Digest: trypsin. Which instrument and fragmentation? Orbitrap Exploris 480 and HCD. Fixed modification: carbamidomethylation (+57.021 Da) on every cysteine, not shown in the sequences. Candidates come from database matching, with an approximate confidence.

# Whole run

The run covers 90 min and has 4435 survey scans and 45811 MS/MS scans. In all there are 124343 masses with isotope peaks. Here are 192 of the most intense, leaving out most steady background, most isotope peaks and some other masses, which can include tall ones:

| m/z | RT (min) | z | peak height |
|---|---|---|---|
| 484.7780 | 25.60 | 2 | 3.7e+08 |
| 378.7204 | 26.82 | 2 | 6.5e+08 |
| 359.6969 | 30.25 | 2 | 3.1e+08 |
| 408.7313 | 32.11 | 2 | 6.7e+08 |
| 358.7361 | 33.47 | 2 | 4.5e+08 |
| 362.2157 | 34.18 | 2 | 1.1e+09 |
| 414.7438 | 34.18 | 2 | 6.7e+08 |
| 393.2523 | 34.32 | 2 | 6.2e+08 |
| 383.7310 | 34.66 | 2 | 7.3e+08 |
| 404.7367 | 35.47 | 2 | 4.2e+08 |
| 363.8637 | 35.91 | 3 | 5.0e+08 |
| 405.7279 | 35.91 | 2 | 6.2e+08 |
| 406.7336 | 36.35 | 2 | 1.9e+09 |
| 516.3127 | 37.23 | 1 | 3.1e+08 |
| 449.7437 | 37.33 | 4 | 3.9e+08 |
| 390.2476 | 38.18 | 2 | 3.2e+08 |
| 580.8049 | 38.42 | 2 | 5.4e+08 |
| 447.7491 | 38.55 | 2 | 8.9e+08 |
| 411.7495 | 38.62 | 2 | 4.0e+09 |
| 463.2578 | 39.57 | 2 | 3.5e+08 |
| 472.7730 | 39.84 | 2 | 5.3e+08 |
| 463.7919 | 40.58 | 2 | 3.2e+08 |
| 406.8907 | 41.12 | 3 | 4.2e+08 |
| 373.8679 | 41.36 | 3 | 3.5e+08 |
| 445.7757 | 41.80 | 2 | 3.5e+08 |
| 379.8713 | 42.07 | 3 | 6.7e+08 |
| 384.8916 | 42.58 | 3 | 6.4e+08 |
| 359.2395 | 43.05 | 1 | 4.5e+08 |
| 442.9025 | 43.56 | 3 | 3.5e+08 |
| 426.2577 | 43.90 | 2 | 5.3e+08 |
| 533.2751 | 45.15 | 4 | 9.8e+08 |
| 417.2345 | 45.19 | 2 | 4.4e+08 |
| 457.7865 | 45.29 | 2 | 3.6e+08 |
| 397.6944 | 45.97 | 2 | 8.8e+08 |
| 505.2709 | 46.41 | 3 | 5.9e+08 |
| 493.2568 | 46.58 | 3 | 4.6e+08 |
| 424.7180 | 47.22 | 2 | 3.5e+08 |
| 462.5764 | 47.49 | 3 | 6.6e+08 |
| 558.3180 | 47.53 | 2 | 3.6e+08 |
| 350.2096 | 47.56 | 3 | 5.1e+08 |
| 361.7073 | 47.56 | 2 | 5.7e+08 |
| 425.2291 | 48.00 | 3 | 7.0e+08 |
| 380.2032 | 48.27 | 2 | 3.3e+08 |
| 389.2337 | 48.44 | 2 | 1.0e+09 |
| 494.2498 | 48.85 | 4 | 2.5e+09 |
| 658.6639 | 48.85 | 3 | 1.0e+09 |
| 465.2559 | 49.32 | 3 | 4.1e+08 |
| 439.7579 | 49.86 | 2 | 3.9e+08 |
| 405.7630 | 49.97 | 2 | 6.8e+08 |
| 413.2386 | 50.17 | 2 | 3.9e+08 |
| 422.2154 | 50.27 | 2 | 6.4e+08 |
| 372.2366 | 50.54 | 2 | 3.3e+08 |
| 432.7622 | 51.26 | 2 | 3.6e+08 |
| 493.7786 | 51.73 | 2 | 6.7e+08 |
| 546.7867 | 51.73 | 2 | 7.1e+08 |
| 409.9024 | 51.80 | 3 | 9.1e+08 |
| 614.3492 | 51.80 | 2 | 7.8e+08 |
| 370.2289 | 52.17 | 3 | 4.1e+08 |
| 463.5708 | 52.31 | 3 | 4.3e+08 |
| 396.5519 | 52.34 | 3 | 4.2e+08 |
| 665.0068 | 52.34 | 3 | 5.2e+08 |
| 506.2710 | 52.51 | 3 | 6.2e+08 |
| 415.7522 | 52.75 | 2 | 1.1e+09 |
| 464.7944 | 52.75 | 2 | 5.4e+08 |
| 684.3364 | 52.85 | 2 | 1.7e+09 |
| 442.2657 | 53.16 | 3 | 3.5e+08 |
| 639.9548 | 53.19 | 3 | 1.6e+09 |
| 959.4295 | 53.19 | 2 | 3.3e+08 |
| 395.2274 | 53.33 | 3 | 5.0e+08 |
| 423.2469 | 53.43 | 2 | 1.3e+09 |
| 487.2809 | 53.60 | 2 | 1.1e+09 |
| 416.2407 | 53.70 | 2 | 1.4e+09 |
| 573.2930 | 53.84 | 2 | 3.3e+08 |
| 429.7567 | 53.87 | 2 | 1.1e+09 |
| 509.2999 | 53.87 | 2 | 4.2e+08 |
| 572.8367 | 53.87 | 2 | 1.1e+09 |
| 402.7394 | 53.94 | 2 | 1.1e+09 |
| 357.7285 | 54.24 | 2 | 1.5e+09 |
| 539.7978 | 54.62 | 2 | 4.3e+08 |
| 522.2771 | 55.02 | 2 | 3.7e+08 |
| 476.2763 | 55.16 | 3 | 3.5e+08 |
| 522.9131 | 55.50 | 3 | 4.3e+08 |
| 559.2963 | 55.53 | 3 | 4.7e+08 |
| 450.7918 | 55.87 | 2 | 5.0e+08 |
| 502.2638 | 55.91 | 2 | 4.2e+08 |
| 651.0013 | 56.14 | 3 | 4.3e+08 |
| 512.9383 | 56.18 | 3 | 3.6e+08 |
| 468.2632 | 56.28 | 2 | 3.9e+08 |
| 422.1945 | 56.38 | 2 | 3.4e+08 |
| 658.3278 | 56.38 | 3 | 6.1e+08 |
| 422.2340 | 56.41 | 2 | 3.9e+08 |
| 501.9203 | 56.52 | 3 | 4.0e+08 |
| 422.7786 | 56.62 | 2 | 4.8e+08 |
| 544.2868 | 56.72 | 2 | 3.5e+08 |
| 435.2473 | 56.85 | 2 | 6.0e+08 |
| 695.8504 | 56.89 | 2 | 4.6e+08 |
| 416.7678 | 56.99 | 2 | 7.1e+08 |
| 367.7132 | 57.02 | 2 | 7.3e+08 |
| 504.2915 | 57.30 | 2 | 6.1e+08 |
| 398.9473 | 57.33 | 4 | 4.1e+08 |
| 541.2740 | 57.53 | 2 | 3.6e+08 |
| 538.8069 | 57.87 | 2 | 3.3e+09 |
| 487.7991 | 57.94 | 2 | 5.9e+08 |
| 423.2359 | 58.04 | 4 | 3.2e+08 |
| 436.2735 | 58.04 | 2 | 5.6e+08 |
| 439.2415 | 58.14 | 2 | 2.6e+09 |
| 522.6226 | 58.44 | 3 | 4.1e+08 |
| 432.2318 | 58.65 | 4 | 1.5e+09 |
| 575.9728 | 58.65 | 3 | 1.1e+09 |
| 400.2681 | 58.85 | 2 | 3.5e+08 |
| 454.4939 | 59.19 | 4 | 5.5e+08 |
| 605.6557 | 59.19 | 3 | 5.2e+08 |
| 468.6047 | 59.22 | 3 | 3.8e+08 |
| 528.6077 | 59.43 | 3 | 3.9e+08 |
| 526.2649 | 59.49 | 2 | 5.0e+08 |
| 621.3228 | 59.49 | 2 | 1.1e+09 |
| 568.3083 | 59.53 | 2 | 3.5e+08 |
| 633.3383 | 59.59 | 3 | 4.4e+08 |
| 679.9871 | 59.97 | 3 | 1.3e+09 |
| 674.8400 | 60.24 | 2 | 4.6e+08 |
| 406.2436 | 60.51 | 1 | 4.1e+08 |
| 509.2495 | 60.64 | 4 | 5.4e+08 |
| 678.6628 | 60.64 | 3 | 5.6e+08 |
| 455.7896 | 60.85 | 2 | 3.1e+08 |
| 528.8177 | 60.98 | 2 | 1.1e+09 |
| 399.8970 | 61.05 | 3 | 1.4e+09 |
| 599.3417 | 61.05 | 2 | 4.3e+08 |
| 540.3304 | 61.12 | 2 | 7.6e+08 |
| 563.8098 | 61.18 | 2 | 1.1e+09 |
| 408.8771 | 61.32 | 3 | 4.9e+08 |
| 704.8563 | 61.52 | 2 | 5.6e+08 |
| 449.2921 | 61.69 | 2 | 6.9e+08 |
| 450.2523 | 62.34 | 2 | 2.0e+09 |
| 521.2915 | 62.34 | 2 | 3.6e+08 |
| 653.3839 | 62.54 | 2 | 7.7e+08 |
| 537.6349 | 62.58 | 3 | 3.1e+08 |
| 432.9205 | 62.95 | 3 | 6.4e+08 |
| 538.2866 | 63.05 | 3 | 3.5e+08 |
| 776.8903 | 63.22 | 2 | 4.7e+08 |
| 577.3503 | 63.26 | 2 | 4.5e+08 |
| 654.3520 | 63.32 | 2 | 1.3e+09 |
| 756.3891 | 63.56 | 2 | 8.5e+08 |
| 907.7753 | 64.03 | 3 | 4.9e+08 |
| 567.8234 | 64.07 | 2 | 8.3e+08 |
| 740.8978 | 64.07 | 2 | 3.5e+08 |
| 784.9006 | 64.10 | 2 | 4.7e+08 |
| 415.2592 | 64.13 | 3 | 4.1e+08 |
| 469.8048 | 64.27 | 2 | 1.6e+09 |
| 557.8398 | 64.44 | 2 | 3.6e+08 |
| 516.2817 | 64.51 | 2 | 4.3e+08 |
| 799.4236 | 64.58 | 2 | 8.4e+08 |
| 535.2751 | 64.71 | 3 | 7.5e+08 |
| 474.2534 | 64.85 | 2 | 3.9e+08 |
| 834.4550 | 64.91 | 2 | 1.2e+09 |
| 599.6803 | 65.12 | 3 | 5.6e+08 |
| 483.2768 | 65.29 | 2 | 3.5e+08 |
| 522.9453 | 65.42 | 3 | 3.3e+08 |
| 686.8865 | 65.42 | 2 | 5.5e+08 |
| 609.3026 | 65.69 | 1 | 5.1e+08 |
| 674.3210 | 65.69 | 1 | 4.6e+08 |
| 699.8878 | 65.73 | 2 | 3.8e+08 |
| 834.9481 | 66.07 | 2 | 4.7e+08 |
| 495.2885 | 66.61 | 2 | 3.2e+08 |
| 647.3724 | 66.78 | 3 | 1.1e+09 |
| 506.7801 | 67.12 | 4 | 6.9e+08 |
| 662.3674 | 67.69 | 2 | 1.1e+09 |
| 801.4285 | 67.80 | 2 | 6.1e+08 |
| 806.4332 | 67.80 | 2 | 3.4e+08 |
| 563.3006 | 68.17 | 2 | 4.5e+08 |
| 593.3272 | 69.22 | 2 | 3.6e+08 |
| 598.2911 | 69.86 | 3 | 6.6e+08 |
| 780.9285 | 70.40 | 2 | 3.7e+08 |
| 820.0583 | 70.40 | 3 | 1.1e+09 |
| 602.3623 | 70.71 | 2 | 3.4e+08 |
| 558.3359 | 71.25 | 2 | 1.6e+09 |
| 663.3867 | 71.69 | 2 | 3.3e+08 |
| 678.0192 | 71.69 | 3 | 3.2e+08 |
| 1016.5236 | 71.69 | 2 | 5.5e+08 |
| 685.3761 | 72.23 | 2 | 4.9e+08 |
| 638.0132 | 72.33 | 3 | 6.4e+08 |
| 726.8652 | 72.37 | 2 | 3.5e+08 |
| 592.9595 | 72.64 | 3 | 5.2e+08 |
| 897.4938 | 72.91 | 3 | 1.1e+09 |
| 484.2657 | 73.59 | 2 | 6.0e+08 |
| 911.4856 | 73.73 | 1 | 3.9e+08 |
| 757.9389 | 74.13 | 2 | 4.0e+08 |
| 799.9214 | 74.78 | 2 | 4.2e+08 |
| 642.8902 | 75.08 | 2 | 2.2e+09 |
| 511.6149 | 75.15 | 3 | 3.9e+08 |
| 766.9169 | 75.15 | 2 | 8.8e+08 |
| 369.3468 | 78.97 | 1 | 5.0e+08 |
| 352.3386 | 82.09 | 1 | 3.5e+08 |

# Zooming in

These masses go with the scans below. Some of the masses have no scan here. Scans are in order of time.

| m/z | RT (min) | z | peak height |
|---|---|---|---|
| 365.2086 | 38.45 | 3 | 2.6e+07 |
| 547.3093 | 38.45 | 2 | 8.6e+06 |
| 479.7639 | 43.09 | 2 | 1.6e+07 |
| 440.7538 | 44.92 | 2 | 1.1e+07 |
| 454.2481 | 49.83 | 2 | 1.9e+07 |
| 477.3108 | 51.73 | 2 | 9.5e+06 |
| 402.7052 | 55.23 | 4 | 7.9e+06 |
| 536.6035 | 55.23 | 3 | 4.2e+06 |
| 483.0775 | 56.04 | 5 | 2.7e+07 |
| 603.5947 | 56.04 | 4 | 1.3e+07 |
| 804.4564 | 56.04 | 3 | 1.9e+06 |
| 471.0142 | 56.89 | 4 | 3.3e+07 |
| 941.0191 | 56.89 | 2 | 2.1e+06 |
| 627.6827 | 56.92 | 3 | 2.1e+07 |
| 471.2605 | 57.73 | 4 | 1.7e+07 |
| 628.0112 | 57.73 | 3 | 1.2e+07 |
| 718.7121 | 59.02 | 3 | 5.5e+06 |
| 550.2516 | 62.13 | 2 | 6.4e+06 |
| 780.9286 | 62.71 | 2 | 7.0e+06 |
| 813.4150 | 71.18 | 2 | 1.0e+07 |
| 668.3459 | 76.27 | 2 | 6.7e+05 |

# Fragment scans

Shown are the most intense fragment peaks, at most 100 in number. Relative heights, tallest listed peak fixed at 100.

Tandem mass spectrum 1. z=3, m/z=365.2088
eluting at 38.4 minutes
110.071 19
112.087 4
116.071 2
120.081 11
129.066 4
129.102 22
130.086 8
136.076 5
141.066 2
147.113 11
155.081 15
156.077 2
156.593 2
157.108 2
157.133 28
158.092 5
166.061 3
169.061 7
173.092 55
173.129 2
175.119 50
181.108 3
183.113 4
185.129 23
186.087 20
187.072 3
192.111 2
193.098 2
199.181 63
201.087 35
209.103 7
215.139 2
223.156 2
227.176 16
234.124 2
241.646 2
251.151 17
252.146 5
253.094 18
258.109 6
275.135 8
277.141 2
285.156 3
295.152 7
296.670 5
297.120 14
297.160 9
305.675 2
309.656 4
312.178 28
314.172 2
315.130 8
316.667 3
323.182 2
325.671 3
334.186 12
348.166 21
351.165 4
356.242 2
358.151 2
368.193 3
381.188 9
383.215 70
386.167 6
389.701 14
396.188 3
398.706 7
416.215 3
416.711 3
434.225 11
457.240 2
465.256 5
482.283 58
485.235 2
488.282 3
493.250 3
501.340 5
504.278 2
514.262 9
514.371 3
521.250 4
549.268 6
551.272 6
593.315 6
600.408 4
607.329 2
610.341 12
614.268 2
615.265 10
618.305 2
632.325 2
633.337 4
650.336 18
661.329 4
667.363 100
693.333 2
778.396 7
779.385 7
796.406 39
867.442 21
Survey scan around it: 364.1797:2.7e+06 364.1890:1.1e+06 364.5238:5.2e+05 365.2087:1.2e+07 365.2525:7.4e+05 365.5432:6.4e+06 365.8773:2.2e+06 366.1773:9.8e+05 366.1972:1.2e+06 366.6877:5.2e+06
What each peak is: [(175.119, "y1 +R"), (312.178, "y2 +H"), (156.593, "y2++"), (383.215, "y3 +A"), (192.111, "y3++"), (482.283, "y4 +V"), (241.646, "y4++"), (610.341, "y5 +Q"), (305.675, "y5++"), (667.363, "y6 +G"), (334.186, "y6++"), (796.406, "y7 +E"), (398.706, "y7++"), (867.442, "y8 +A"), (434.225, "y8++"), (227.176, "b2 +IL"), (157.108, "y1-H2O"), (158.092, "y1-NH3"), (295.152, "y2-NH3"), (465.256, "y4-NH3"), (593.315, "y5-NH3"), (297.160, "y5-NH3++"), (650.336, "y6-NH3"), (325.671, "y6-NH3++"), (778.396, "y7-H2O"), (779.385, "y7-NH3"), (389.701, "y7-H2O++"), (199.181, "a2"), (157.133, "internal LA-CO"), (169.061, "internal EG-H2O"), (173.092, "internal AE-CO"), (181.108, "internal AH-CO"), (185.129, "internal LA"), (186.087, "internal GQ"), (187.072, "internal EG"), (201.087, "internal AE"), (209.103, "internal AH"), (258.109, "internal AEG"), (285.156, "internal GQV"), (297.120, "internal EGQ-H2O"), (314.172, "internal LAE"), (315.130, "internal EGQ"), (386.167, "internal AEGQ"), (110.071, "imm(H)"), (112.087, "imm(R-NH3)")]
Call: ILAEGQVAHR
Conf.: confident

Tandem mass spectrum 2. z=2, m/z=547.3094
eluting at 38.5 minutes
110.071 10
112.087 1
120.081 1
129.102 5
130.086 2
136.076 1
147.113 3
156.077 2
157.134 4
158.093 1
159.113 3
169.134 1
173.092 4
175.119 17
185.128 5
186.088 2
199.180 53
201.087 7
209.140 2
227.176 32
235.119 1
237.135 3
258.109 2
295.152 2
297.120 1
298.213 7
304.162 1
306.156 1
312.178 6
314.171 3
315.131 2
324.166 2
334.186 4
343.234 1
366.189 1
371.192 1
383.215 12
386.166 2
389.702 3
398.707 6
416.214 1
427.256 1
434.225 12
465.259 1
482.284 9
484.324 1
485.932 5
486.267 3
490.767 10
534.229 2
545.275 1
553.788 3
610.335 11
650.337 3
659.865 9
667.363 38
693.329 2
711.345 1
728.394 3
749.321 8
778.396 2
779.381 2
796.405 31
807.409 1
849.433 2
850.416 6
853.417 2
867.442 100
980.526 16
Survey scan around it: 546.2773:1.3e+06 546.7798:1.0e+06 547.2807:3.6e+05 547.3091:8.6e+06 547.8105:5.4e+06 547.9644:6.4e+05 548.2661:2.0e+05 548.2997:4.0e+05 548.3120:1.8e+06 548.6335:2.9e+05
The same neutral mass as scan 1, at another charge and at about the same time. Recurring here: that scan's y3, y4, y6, y6++, y7, y7++, y8 and y8++.
What each peak is: [(175.119, "y1 +R"), (312.178, "y2 +H"), (383.215, "y3 +A"), (482.284, "y4 +V"), (667.363, "y6 +GQ"), (334.186, "y6++"), (796.405, "y7 +E"), (398.707, "y7++"), (867.442, "y8 +A"), (434.225, "y8++"), (980.526, "y9 +L"), (490.767, "y9++"), (227.176, "b2 +IL"), (298.213, "b3 +A"), (427.256, "b4 +E"), (158.093, "y1-NH3"), (295.152, "y2-NH3"), (366.189, "y3-NH3"), (465.259, "y4-NH3"), (650.337, "y6-NH3"), (778.396, "y7-H2O"), (779.381, "y7-NH3"), (389.702, "y7-H2O++"), (849.433, "y8-H2O"), (850.416, "y8-NH3"), (199.180, "a2"), (157.134, "internal LA-CO"), (173.092, "internal AE-CO"), (185.128, "internal LA"), (186.088, "internal GQ"), (201.087, "internal AE"), (258.109, "internal AEG"), (297.120, "internal EGQ-H2O"), (314.171, "internal LAE"), (315.131, "internal EGQ"), (371.192, "internal LAEG"), (386.166, "internal AEGQ"), (110.071, "imm(H)"), (112.087, "imm(R-NH3)")]
Call: ILAEGQVAHR
Conf.: confident

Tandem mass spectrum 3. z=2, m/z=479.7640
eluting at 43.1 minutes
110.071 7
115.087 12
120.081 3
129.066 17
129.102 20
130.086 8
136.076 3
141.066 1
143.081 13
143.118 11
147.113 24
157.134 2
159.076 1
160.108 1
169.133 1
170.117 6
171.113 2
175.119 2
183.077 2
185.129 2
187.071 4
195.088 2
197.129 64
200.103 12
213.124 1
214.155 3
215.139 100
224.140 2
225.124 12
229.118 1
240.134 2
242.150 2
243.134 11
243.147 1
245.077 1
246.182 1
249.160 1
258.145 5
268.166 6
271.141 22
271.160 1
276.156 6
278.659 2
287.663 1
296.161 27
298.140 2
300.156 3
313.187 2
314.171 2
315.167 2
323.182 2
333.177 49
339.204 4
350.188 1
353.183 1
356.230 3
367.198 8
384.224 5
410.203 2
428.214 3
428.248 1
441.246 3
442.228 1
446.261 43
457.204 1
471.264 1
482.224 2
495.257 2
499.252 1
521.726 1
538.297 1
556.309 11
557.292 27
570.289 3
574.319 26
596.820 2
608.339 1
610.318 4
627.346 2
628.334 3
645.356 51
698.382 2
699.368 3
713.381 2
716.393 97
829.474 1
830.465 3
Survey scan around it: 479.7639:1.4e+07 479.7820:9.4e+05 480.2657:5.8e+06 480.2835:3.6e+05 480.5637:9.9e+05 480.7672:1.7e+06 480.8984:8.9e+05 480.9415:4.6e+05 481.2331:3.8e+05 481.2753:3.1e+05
What each peak is: [(147.113, "y1 +K"), (276.156, "y2 +E"), (333.177, "y3 +G"), (446.261, "y4 +I"), (574.319, "y5 +Q"), (287.663, "y5++"), (645.356, "y6 +A"), (323.182, "y6++"), (716.393, "y7 +A"), (829.474, "y8 +I"), (243.134, "b2 +EI"), (314.171, "b3 +A"), (129.102, "y1-H2O"), (130.086, "y1-NH3"), (258.145, "y2-H2O"), (315.167, "y3-H2O"), (428.248, "y4-H2O"), (556.309, "y5-H2O"), (557.292, "y5-NH3"), (278.659, "y5-H2O++"), (627.346, "y6-H2O"), (628.334, "y6-NH3"), (698.382, "y7-H2O"), (699.368, "y7-NH3"), (350.188, "y7-NH3++"), (225.124, "b2-H2O"), (296.161, "b3-H2O"), (367.198, "b4-H2O"), (495.257, "b5-H2O"), (608.339, "b6-H2O"), (215.139, "a2"), (115.087, "internal AA-CO"), (143.081, "internal AA"), (143.118, "internal IG-CO"), (157.134, "internal IA-CO"), (159.076, "internal GE-CO"), (171.113, "internal IG"), (185.129, "internal IA"), (187.071, "internal GE"), (200.103, "internal AQ"), (214.155, "internal QI-CO"), (242.150, "internal QI"), (271.141, "internal AAQ"), (300.156, "internal IGE"), (313.187, "internal AQI"), (384.224, "internal IAAQ"), (428.214, "internal QIGE")]
Call: EIAAQIGEK
Conf.: confident

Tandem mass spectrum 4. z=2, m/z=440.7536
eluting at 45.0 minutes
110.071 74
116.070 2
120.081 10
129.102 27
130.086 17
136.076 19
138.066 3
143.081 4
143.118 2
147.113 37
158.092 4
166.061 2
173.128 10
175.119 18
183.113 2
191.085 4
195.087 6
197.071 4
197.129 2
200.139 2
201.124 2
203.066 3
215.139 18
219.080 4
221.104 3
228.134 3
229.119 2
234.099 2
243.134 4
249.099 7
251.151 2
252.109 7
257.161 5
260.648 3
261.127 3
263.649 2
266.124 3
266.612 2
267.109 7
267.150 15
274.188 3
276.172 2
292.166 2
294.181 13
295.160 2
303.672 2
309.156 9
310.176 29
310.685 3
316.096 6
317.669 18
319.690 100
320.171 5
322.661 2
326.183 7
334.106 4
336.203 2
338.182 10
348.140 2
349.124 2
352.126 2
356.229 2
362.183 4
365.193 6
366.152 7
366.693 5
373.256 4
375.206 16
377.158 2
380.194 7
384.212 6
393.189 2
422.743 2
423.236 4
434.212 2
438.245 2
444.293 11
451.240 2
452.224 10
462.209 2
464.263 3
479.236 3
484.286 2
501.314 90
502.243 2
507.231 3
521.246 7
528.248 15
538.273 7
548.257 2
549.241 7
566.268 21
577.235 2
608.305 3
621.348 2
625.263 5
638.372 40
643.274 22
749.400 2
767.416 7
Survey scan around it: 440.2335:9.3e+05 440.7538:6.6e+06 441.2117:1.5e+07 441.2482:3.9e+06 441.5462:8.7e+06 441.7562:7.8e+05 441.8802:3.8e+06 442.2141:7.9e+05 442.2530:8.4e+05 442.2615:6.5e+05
What each peak is: [(175.119, "y1 +R"), (274.188, "y2 +V"), (373.256, "y3 +V"), (444.293, "y4 +A"), (501.314, "y5 +G"), (638.372, "y6 +H"), (319.690, "y6++"), (767.416, "y7 +E"), (384.212, "y7++"), (243.134, "b2 +LE"), (380.194, "b3 +H"), (158.092, "y1-NH3"), (257.161, "y2-NH3"), (356.229, "y3-NH3"), (484.286, "y5-NH3"), (621.348, "y6-NH3"), (749.400, "y7-H2O"), (375.206, "y7-H2O++"), (362.183, "b3-H2O"), (295.160, "b6-H2O++"), (215.139, "a2"), (195.087, "internal HG"), (228.134, "internal GAV"), (249.099, "internal EH-H2O"), (266.124, "internal HGA"), (267.109, "internal EH"), (365.193, "internal HGAV"), (110.071, "imm(H)")]
Call: LEHGAVVR
Conf.: confident

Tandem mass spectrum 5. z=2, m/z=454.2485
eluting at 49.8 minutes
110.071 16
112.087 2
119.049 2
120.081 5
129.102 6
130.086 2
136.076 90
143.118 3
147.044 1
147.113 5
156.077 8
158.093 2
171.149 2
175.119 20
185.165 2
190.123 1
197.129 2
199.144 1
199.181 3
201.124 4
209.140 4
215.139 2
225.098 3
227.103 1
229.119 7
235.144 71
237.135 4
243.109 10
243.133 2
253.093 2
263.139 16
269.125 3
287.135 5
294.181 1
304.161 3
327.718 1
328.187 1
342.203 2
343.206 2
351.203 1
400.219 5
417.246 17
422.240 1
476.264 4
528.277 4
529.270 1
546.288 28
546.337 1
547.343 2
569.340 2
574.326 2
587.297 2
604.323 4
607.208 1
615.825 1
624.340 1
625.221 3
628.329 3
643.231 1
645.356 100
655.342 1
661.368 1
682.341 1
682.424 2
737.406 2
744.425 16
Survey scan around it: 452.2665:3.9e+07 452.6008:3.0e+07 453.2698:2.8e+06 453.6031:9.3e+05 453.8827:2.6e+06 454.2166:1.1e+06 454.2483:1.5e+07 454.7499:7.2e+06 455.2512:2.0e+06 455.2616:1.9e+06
What each peak is: [(175.119, "y1 +R"), (304.161, "y2 +E"), (417.246, "y3 +I"), (546.288, "y4 +E"), (645.356, "y5 +V"), (744.425, "y6 +V"), (263.139, "b2 +YV"), (158.093, "y1-NH3"), (287.135, "y2-NH3"), (400.219, "y3-NH3"), (528.277, "y4-H2O"), (628.329, "y5-NH3"), (235.144, "a2"), (171.149, "internal VV-CO"), (199.144, "internal VV"), (201.124, "internal VE-CO"), (215.139, "internal EI-CO"), (229.119, "internal VE"), (243.133, "internal EI"), (328.187, "internal VVE"), (342.203, "internal VEI"), (112.087, "imm(R-NH3)"), (136.076, "imm(Y)")]
Call: YVVEIER
Conf.: confident

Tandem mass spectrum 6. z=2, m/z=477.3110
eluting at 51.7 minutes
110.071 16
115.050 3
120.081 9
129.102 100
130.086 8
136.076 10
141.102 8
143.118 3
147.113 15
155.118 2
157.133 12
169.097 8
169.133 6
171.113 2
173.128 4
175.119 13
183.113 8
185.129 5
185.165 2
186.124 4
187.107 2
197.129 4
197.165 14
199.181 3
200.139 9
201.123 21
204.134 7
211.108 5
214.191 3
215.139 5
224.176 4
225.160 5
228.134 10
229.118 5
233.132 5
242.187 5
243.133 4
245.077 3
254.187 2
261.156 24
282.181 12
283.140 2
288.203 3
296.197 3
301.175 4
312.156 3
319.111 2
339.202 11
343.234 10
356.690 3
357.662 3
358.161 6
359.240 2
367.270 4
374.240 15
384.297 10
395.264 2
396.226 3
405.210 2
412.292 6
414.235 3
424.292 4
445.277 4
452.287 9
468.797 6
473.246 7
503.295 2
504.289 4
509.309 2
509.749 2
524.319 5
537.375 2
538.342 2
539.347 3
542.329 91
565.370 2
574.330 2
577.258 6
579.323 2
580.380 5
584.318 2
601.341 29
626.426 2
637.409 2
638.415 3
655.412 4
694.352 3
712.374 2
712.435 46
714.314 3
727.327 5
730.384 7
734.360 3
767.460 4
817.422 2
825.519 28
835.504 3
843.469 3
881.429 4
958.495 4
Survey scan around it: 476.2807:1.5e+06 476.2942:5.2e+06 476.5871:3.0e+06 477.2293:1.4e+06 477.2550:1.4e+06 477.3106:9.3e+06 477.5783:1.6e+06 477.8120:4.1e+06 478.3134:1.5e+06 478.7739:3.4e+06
What each peak is: [(147.113, "y1 +K"), (204.134, "y2 +G"), (261.156, "y3 +G"), (374.240, "y4 +I"), (445.277, "y5 +A"), (542.329, "y6 +P"), (655.412, "y7 +I"), (712.435, "y8 +G"), (825.519, "y9 +L"), (242.187, "b2 +KL"), (412.292, "b4 +GI"), (580.380, "b6 +PA"), (129.102, "y1-H2O"), (130.086, "y1-NH3"), (186.124, "y2-H2O"), (187.107, "y2-NH3"), (224.176, "b2-H2O"), (225.160, "b2-NH3"), (282.181, "b3-NH3"), (395.264, "b4-NH3"), (214.191, "a2"), (384.297, "a4"), (468.797, "precursor-NH3++"), (339.202, "internal GIPA"), (396.226, "internal PAIGG")]
Call: KLGIPAIGGK
Conf.: confident
Apparently also in the isolation window: LNIEDIEPSNRK, 3+, precursor 476.59. Ions: b2 228.134, y4 504.289, y5 601.341, y6 730.384, y7 843.469, y8 958.495

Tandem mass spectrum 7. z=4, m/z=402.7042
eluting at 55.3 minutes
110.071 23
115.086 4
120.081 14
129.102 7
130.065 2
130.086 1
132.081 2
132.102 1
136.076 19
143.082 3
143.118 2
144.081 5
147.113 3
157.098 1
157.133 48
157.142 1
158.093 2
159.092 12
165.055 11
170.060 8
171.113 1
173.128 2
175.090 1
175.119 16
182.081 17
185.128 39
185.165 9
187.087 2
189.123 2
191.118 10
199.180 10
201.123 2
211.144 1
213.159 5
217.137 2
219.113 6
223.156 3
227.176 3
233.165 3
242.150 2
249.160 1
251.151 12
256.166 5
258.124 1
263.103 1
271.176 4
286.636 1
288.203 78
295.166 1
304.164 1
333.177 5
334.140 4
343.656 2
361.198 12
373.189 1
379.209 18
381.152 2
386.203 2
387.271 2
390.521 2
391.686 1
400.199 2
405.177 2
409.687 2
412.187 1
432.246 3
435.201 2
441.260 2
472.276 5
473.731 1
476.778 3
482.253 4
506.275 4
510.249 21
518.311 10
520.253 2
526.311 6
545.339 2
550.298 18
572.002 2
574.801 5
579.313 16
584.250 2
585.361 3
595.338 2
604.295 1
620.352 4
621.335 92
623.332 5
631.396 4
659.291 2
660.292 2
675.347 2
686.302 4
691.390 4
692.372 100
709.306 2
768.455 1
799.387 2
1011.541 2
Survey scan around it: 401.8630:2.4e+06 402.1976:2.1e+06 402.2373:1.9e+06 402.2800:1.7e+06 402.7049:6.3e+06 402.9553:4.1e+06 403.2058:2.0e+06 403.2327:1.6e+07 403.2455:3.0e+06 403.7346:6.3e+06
What each peak is: [(175.119, "y1 +R"), (288.203, "y2 +I"), (387.271, "y3 +V"), (518.311, "y4 +M"), (631.396, "y5 +I"), (768.455, "y6 +H"), (295.166, "y7+++ +D"), (1011.541, "y9 +GA"), (506.275, "y9++"), (574.801, "y10++ +H"), (158.093, "y1-NH3"), (271.176, "y2-NH3"), (175.090, "a2"), (381.152, "internal HGAD"), (110.071, "imm(H)"), (159.092, "imm(W)")]
Call: MAAWHGADHIMVIR
Conf.: confident

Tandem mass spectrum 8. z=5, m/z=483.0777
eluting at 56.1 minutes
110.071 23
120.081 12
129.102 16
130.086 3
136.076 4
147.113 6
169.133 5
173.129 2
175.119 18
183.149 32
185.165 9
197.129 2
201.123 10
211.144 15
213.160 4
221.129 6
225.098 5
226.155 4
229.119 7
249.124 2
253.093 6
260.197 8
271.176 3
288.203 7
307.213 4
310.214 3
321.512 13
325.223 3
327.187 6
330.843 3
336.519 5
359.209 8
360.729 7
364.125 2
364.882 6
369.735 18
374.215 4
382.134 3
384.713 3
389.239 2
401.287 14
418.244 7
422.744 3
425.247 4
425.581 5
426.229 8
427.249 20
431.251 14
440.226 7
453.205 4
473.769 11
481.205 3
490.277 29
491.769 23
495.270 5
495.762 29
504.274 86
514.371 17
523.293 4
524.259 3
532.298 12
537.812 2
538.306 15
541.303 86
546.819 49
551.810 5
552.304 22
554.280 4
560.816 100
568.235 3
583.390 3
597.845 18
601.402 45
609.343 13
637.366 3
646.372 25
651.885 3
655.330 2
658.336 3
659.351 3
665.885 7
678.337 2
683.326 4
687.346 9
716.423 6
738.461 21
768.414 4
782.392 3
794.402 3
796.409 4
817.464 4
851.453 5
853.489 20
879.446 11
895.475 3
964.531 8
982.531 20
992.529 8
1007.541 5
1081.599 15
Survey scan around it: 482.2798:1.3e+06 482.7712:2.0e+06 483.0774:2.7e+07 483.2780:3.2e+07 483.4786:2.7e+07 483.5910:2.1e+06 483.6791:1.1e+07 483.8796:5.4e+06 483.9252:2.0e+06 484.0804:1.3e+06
What each peak is: [(175.119, "y1 +R"), (288.203, "y2 +I"), (401.287, "y3 +I"), (514.371, "y4 +I"), (601.402, "y5 +S"), (738.461, "y6 +H"), (369.735, "y6++"), (853.489, "y7 +D"), (427.249, "y7++"), (982.531, "y8 +E"), (491.769, "y8++"), (1081.599, "y9 +V"), (541.303, "y9++"), (597.845, "y10++ +I"), (646.372, "y11++ +P"), (431.251, "y11+++"), (226.155, "b2 +KP"), (325.223, "b3 +V"), (374.215, "b6++ +HER"), (422.744, "b7++ +P"), (1007.541, "b8 +Y"), (504.274, "b8++"), (336.519, "b8+++"), (560.816, "b9++ +I"), (609.343, "b10++ +P"), (665.885, "b11++ +I"), (271.176, "y2-NH3"), (583.390, "y5-H2O"), (360.729, "y6-H2O++"), (418.244, "y7-H2O++"), (532.298, "y9-H2O++"), (637.366, "y11-H2O++"), (307.213, "b3-H2O"), (495.270, "b8-H2O++"), (495.762, "b8-NH3++"), (551.810, "b9-H2O++"), (552.304, "b9-NH3++"), (169.133, "internal PV-CO"), (173.129, "internal SI-CO"), (183.149, "internal IP-CO"), (185.165, "internal IV-CO"), (197.129, "internal PV"), (201.123, "internal SI"), (211.144, "internal IP"), (213.160, "internal IV"), (225.098, "internal HS"), (229.119, "internal VE"), (253.093, "internal DH"), (310.214, "internal PIV"), (364.125, "internal EDH-H2O"), (382.134, "internal EDH"), (481.205, "internal VEDH"), (554.280, "internal PIVED"), (110.071, "imm(H)"), (136.076, "imm(Y)")]
Call: KPVHERPYIPIVEDHSIIIR
Conf.: confident

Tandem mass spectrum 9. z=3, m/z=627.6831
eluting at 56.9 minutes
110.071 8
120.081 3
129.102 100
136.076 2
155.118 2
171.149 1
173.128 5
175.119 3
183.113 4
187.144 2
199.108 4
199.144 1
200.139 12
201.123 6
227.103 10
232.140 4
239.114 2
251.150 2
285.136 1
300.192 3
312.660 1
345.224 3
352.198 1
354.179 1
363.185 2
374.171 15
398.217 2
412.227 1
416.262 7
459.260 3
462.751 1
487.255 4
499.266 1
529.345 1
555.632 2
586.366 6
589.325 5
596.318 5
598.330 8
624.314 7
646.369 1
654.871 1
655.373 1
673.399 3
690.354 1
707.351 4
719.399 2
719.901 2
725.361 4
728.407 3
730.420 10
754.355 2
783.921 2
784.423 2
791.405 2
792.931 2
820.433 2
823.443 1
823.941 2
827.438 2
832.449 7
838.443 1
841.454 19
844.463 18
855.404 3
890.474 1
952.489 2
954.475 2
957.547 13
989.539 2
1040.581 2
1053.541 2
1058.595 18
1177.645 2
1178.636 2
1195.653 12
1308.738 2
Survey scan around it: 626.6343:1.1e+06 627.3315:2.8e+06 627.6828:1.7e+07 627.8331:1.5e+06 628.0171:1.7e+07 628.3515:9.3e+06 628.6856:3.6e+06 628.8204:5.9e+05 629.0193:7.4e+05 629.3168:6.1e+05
What each peak is: [(175.119, "y1 +R"), (232.140, "y2 +G"), (345.224, "y3 +I"), (416.262, "y4 +A"), (529.345, "y5 +L"), (586.366, "y6 +G"), (673.399, "y7 +S"), (730.420, "y8 +G"), (844.463, "y9 +N"), (957.547, "y10 +L"), (1058.595, "y11 +T"), (1195.653, "y12 +H"), (598.330, "y12++"), (1308.738, "y13 +L"), (654.871, "y13++"), (728.407, "y14++ +F"), (792.931, "y15++ +E"), (841.454, "y16++ +P"), (200.139, "b2 +AK"), (823.443, "b7"), (412.227, "b7++"), (462.751, "b8++ +T"), (827.438, "y9-NH3"), (1040.581, "y11-H2O"), (1177.645, "y12-H2O"), (1178.636, "y12-NH3"), (589.325, "y12-H2O++"), (719.399, "y14-H2O++"), (783.921, "y15-H2O++"), (832.449, "y16-H2O++"), (183.113, "b2-NH3"), (199.108, "internal PE-CO"), (227.103, "internal PE"), (239.114, "internal HT"), (251.150, "internal LH"), (352.198, "internal LHT"), (374.171, "internal PEF"), (398.217, "internal FLH"), (487.255, "internal PEFL"), (499.266, "internal FLHT"), (624.314, "internal PEFLH"), (725.361, "internal PEFLHT"), (110.071, "imm(H)"), (120.081, "imm(F)"), (655.373, "y13++ isotope"), (719.901, "y14-H2O++ isotope"), (784.423, "y15-H2O++ isotope")]
Call: AKPEFLHTLNGSGLAIGR
Conf.: confident

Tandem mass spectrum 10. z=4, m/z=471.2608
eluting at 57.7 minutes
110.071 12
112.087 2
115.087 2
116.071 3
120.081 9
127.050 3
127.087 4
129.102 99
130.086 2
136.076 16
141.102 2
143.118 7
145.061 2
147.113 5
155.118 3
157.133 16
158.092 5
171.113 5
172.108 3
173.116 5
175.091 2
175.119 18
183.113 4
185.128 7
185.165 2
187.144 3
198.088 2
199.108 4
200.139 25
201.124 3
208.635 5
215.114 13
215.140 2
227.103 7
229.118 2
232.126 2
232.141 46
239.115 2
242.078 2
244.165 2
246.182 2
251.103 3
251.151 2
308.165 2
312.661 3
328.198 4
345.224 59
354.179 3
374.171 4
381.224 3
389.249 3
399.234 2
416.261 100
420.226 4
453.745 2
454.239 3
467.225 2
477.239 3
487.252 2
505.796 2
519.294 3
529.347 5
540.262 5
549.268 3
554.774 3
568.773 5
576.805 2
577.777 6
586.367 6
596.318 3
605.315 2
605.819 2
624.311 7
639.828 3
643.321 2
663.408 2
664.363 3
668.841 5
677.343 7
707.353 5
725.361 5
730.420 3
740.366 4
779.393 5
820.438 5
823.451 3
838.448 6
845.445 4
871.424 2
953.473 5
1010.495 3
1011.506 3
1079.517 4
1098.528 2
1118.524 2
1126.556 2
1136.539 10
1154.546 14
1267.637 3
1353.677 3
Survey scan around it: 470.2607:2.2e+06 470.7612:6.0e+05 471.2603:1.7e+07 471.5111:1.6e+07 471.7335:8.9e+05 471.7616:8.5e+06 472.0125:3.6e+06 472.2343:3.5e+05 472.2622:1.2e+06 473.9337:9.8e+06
Relative to scan 9, this peptide measures about 0.99 Da heavier. Shared peaks include scan 9's b7, y1, y2, y3, y4, y5, y6 and y8. Shifted by that mass: scan 9's y9 to 845.445.
What each peak is: [(175.119, "y1 +R"), (232.141, "y2 +G"), (345.224, "y3 +I"), (173.116, "y3++"), (416.261, "y4 +A"), (208.635, "y4++"), (529.347, "y5 +L"), (586.367, "y6 +G"), (730.420, "y8 +GS"), (845.445, "y9 +N(deam)"), (200.139, "b2 +AK"), (823.451, "b7"), (519.294, "b9++ +TL"), (576.805, "b10++ +N(deam)"), (605.315, "b11++ +G"), (1353.677, "b13 +SG"), (677.343, "b13++"), (158.092, "y1-NH3"), (215.114, "y2-NH3"), (328.198, "y3-NH3"), (399.234, "y4-NH3"), (183.113, "b2-NH3"), (453.745, "b8-H2O++"), (454.239, "b8-NH3++"), (639.828, "b12-H2O++"), (127.050, "internal GS-H2O"), (143.118, "internal GL-CO"), (145.061, "internal GS"), (157.133, "internal LA-CO"), (171.113, "internal GL"), (185.128, "internal LA"), (187.144, "internal TL-CO"), (199.108, "internal PE-CO"), (201.124, "internal LN(deam)-CO"), (215.140, "internal TL"), (227.103, "internal PE"), (229.118, "internal LN(deam)"), (239.115, "internal HT"), (251.151, "internal LH"), (374.171, "internal PEF"), (467.225, "internal HTLN(deam)"), (487.252, "internal PEFL"), (624.311, "internal PEFLH"), (725.361, "internal PEFLHT"), (110.071, "imm(H)"), (112.087, "imm(R-NH3)"), (120.081, "imm(F)"), (605.819, "b11++ isotope")]
Call: AKPEFLHTLN(deam)GSGLAIGR
Conf.: confident

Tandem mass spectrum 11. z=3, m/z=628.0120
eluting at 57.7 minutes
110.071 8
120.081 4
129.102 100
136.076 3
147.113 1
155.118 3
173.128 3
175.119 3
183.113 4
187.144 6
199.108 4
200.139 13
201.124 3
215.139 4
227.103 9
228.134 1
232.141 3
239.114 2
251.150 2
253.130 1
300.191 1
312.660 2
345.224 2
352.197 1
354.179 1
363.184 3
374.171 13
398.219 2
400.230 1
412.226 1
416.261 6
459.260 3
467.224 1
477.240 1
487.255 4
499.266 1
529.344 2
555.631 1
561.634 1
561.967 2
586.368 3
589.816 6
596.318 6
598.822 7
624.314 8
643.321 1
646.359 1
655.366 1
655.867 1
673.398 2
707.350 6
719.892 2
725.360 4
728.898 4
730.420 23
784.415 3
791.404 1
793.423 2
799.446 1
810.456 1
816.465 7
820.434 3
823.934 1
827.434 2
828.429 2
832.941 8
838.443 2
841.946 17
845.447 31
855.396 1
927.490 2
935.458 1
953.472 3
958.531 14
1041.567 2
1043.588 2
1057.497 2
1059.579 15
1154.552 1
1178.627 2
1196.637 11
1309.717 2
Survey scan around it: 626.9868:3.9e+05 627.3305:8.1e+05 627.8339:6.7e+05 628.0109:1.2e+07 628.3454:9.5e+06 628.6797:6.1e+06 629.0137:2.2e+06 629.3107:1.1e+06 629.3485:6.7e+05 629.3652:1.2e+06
Same neutral mass as scan 10, at another charge and at about the same time. The peaks in common include scan 10's y1, y2, y3, y4, y5, y6, y8 and y9.
What each peak is: [(175.119, "y1 +R"), (232.141, "y2 +G"), (345.224, "y3 +I"), (416.261, "y4 +A"), (529.344, "y5 +L"), (586.368, "y6 +G"), (673.398, "y7 +S"), (730.420, "y8 +G"), (845.447, "y9 +N(deam)"), (958.531, "y10 +L"), (1059.579, "y11 +T"), (1196.637, "y12 +H"), (598.822, "y12++"), (1309.717, "y13 +L"), (655.366, "y13++"), (728.898, "y14++ +F"), (793.423, "y15++ +E"), (841.946, "y16++ +P"), (561.634, "y16+++"), (200.139, "b2 +AK"), (412.226, "b7++"), (827.434, "y9-H2O"), (1041.567, "y11-H2O"), (1178.627, "y12-H2O"), (589.816, "y12-H2O++"), (646.359, "y13-H2O++"), (719.892, "y14-H2O++"), (784.415, "y15-H2O++"), (832.941, "y16-H2O++"), (183.113, "b2-NH3"), (187.144, "internal TL-CO"), (199.108, "internal PE-CO"), (215.139, "internal TL"), (227.103, "internal PE"), (239.114, "internal HT"), (251.150, "internal LH"), (352.197, "internal LHT"), (374.171, "internal PEF"), (398.219, "internal FLH"), (467.224, "internal HTLN(deam)"), (487.255, "internal PEFL"), (499.266, "internal FLHT"), (624.314, "internal PEFLH"), (725.360, "internal PEFLHT"), (110.071, "imm(H)"), (120.081, "imm(F)"), (561.967, "y16+++ isotope"), (655.867, "y13++ isotope")]
Call: AKPEFLHTLN(deam)GSGLAIGR
Conf.: confident

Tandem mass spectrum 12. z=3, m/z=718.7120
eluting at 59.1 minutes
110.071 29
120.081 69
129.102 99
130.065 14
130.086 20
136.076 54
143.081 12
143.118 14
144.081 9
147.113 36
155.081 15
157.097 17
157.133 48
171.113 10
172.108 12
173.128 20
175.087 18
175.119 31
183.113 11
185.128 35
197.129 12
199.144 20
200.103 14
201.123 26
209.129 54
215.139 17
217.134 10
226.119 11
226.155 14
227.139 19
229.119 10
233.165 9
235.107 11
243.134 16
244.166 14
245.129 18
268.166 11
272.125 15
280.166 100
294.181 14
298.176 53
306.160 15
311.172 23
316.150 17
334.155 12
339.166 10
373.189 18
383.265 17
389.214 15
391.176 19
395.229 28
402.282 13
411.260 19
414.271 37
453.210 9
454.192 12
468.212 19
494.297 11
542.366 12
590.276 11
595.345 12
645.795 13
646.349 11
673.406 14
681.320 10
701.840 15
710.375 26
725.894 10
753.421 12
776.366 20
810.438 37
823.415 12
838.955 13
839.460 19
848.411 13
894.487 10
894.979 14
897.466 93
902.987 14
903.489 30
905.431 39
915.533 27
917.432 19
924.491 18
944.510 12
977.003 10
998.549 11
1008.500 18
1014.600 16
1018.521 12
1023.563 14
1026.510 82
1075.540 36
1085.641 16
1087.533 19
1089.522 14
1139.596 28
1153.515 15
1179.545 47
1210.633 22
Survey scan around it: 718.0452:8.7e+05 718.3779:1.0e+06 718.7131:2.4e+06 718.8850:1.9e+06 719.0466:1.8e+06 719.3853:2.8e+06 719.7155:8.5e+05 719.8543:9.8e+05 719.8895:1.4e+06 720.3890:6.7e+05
What each peak is: [(147.113, "y1 +K"), (414.271, "y4 +PAV"), (542.366, "y5 +K"), (673.406, "y6 +M"), (915.533, "y8 +EL"), (1014.600, "y9 +V"), (1085.641, "y10 +A"), (200.103, "b2 +QA"), (129.102, "y1-H2O"), (130.086, "y1-NH3"), (339.166, "b4-NH3"), (453.210, "b5-H2O"), (454.192, "b5-NH3"), (681.320, "b7-H2O"), (172.108, "a2")]
Call: QAGVDIDAGNQAVELMKPAVK
Conf.: probable

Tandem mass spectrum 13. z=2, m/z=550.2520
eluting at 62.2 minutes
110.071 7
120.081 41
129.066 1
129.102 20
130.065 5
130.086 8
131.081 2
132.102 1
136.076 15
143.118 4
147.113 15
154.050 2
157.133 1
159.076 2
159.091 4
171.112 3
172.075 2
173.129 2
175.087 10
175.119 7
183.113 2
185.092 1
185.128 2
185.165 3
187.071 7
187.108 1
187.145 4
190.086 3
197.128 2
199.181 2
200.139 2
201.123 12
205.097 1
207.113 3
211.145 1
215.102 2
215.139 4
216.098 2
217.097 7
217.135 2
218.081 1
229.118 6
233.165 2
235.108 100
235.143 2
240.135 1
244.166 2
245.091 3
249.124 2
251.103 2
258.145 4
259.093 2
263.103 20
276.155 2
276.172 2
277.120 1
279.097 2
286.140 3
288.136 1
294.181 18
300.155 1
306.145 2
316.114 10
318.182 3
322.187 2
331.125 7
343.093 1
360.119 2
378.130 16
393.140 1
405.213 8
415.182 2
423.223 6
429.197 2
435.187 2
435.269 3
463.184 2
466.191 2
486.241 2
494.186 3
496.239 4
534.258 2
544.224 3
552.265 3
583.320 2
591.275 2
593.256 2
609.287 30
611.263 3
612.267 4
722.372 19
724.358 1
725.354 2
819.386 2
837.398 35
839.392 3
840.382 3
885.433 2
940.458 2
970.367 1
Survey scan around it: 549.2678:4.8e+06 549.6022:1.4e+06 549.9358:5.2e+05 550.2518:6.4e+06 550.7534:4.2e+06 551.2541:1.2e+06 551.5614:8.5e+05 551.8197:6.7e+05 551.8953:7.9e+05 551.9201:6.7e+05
What each peak is: [(147.113, "y1 +K"), (294.181, "y2 +F"), (423.223, "y3 +E"), (552.265, "y4 +E"), (609.287, "y5 +G"), (722.372, "y6 +L"), (837.398, "y7 +D"), (263.103, "b2 +DF"), (378.130, "b3 +D"), (129.102, "y1-H2O"), (130.086, "y1-NH3"), (276.172, "y2-H2O"), (405.213, "y3-H2O"), (534.258, "y4-H2O"), (591.275, "y5-H2O"), (819.386, "y7-H2O"), (245.091, "b2-H2O"), (360.119, "b3-H2O"), (235.108, "a2"), (143.118, "internal LG-CO"), (159.076, "internal GE-CO"), (171.112, "internal LG"), (187.071, "internal GE"), (201.123, "internal DL-CO"), (229.118, "internal DL"), (249.124, "internal EF-CO"), (259.093, "internal EE"), (277.120, "internal EF"), (286.140, "internal DLG"), (300.155, "internal LGE"), (316.114, "internal GEE"), (415.182, "internal DLGE"), (429.197, "internal LGEE"), (463.184, "internal GEEF"), (120.081, "imm(F)")]
Call: DFDLGEEFK
Conf.: confident

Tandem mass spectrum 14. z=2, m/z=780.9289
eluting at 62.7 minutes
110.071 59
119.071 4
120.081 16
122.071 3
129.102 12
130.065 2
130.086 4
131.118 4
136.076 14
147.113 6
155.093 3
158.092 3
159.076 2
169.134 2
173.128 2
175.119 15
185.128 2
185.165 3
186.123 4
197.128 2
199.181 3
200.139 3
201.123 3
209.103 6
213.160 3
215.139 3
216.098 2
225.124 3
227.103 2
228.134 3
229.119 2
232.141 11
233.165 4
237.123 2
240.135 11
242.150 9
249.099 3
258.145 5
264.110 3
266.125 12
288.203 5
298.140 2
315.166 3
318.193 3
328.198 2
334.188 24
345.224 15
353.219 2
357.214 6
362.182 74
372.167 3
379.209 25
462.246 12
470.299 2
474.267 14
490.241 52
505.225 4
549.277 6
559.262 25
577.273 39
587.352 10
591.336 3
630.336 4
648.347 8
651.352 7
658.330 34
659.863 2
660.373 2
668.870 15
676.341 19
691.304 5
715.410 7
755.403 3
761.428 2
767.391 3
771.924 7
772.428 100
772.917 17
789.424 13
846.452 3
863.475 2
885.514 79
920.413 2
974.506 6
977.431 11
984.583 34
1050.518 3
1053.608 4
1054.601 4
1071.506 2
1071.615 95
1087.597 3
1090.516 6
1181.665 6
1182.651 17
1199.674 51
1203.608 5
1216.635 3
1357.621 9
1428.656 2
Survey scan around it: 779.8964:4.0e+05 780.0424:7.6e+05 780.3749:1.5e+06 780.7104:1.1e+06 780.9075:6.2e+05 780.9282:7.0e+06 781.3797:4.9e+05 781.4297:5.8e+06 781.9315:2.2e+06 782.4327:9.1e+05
What each peak is: [(147.113, "y1 +K"), (505.225, "y5"), (691.304, "y6 +W"), (920.413, "y8 +TQ"), (977.431, "y9 +G"), (1090.516, "y10 +I"), (1203.608, "y11 +L"), (242.150, "b3 +AAV"), (1053.608, "b10"), (129.102, "y1-H2O"), (130.086, "y1-NH3"), (186.123, "y2-H2O"), (315.166, "y3-H2O")]
Call: AAVILIGTQWGDEGK isolated at M+3
Conf.: likely

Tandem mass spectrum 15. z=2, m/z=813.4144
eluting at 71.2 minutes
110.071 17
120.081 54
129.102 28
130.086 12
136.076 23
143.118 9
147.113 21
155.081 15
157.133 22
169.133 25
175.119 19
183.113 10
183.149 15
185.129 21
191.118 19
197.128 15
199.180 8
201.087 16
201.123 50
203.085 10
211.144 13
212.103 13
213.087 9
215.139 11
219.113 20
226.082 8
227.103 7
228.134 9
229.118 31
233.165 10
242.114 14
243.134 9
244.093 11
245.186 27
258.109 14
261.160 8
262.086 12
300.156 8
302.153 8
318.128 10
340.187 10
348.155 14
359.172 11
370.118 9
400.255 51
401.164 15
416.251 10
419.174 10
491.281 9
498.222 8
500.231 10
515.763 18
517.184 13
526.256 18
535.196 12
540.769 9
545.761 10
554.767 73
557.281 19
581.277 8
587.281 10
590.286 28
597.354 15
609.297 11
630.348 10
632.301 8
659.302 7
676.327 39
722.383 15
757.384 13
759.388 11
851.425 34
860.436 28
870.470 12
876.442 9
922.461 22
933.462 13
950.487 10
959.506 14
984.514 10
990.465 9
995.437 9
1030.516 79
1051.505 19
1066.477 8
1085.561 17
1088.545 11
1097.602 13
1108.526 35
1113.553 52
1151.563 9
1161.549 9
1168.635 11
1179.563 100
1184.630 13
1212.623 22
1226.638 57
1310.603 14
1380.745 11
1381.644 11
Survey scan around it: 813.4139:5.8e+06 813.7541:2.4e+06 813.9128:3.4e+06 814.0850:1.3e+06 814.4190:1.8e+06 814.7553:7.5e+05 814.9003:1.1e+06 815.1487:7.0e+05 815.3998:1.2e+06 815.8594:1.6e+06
What each peak is: [(245.186, "y2 +LL"), (185.129, "b2 +AI"), (609.297, "b6"), (722.383, "b7 +L"), (851.425, "b8 +E"), (922.461, "b9 +A"), (1051.505, "b10 +E"), (526.256, "b10++"), (1108.526, "b11 +G"), (554.767, "b11++"), (1179.563, "b12 +A"), (590.286, "b12++"), (1310.603, "b13 +M"), (1381.644, "b14 +A"), (757.384, "y8-H2O"), (545.761, "b11-H2O++"), (1161.549, "b12-H2O"), (581.277, "b12-H2O++"), (157.133, "a2"), (1151.563, "a12"), (258.109, "internal AEG"), (110.071, "imm(H)")]
Call: AITAHDLEAEGAMALL
Conf.: confident

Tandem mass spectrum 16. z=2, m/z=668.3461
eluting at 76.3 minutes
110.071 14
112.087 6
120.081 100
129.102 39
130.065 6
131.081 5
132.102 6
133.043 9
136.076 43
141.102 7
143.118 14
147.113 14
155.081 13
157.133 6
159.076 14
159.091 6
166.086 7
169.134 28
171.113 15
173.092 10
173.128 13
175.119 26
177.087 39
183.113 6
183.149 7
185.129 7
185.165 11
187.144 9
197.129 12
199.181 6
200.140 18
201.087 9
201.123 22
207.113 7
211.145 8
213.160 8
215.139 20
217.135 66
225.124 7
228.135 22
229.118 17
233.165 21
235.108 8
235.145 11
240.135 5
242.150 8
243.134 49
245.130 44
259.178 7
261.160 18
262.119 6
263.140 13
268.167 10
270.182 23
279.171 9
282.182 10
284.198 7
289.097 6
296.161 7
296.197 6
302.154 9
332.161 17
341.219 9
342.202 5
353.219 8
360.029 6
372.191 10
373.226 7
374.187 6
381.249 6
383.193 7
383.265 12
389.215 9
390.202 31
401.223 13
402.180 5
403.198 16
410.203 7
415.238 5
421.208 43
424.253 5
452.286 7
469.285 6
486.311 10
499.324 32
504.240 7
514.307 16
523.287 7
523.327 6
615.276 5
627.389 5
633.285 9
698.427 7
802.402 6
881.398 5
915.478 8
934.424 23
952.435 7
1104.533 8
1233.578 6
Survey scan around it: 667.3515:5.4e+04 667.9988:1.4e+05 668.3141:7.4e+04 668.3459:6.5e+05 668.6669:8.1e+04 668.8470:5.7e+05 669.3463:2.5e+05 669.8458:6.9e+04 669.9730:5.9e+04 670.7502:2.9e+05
What each peak is: [(177.087, "y2 +SA"), (421.208, "y4 +PF"), (245.130, "b2 +LM"), (415.238, "b4 +LG"), (514.307, "b5 +V"), (627.389, "b6 +L"), (698.427, "b7 +A"), (915.478, "b9 +GC"), (159.076, "y2-H2O"), (403.198, "y4-H2O"), (217.135, "a2"), (486.311, "a5"), (242.150, "internal LAG"), (270.182, "internal LGV"), (284.198, "internal VLA"), (289.097, "internal AGC"), (302.154, "internal MLG"), (332.161, "internal PFS"), (341.219, "internal GVLA"), (383.265, "internal LGVL"), (401.223, "internal MLGV"), (402.180, "internal LAGC"), (120.081, "imm(F)"), (133.043, "imm(C(cam))")]
Call: LMLGVLAGCPFSA
Conf.: confident

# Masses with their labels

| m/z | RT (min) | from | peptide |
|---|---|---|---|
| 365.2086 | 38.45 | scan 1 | ILAEGQVAHR |
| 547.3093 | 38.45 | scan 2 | ILAEGQVAHR |
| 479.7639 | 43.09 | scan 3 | EIAAQIGEK |
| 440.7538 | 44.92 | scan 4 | LEHGAVVR |
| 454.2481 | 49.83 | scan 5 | YVVEIER |
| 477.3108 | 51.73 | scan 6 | KLGIPAIGGK |
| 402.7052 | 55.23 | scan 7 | MAAWHGADHIMVIR |
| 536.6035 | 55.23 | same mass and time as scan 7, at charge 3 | MAAWHGADHIMVIR |
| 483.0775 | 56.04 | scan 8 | KPVHERPYIPIVEDHSIIIR |
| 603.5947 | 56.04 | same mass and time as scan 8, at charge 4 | KPVHERPYIPIVEDHSIIIR |
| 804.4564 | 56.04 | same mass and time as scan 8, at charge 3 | KPVHERPYIPIVEDHSIIIR |
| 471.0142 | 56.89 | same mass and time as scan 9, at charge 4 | AKPEFLHTLNGSGLAIGR |
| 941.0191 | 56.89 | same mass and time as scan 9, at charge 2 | AKPEFLHTLNGSGLAIGR |
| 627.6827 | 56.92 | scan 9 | AKPEFLHTLNGSGLAIGR |
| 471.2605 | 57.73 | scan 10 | AKPEFLHTLN(deam)GSGLAIGR |
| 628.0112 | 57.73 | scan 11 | AKPEFLHTLN(deam)GSGLAIGR |
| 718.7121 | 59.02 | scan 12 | QAGVDIDAGNQAVELMKPAVK |
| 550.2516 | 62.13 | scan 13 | DFDLGEEFK |
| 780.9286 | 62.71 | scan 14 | AAVILIGTQWGDEGK isolated at M+3 (uncertain) |
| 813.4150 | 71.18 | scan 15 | AITAHDLEAEGAMALL |
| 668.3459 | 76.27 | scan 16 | LMLGVLAGCPFSA |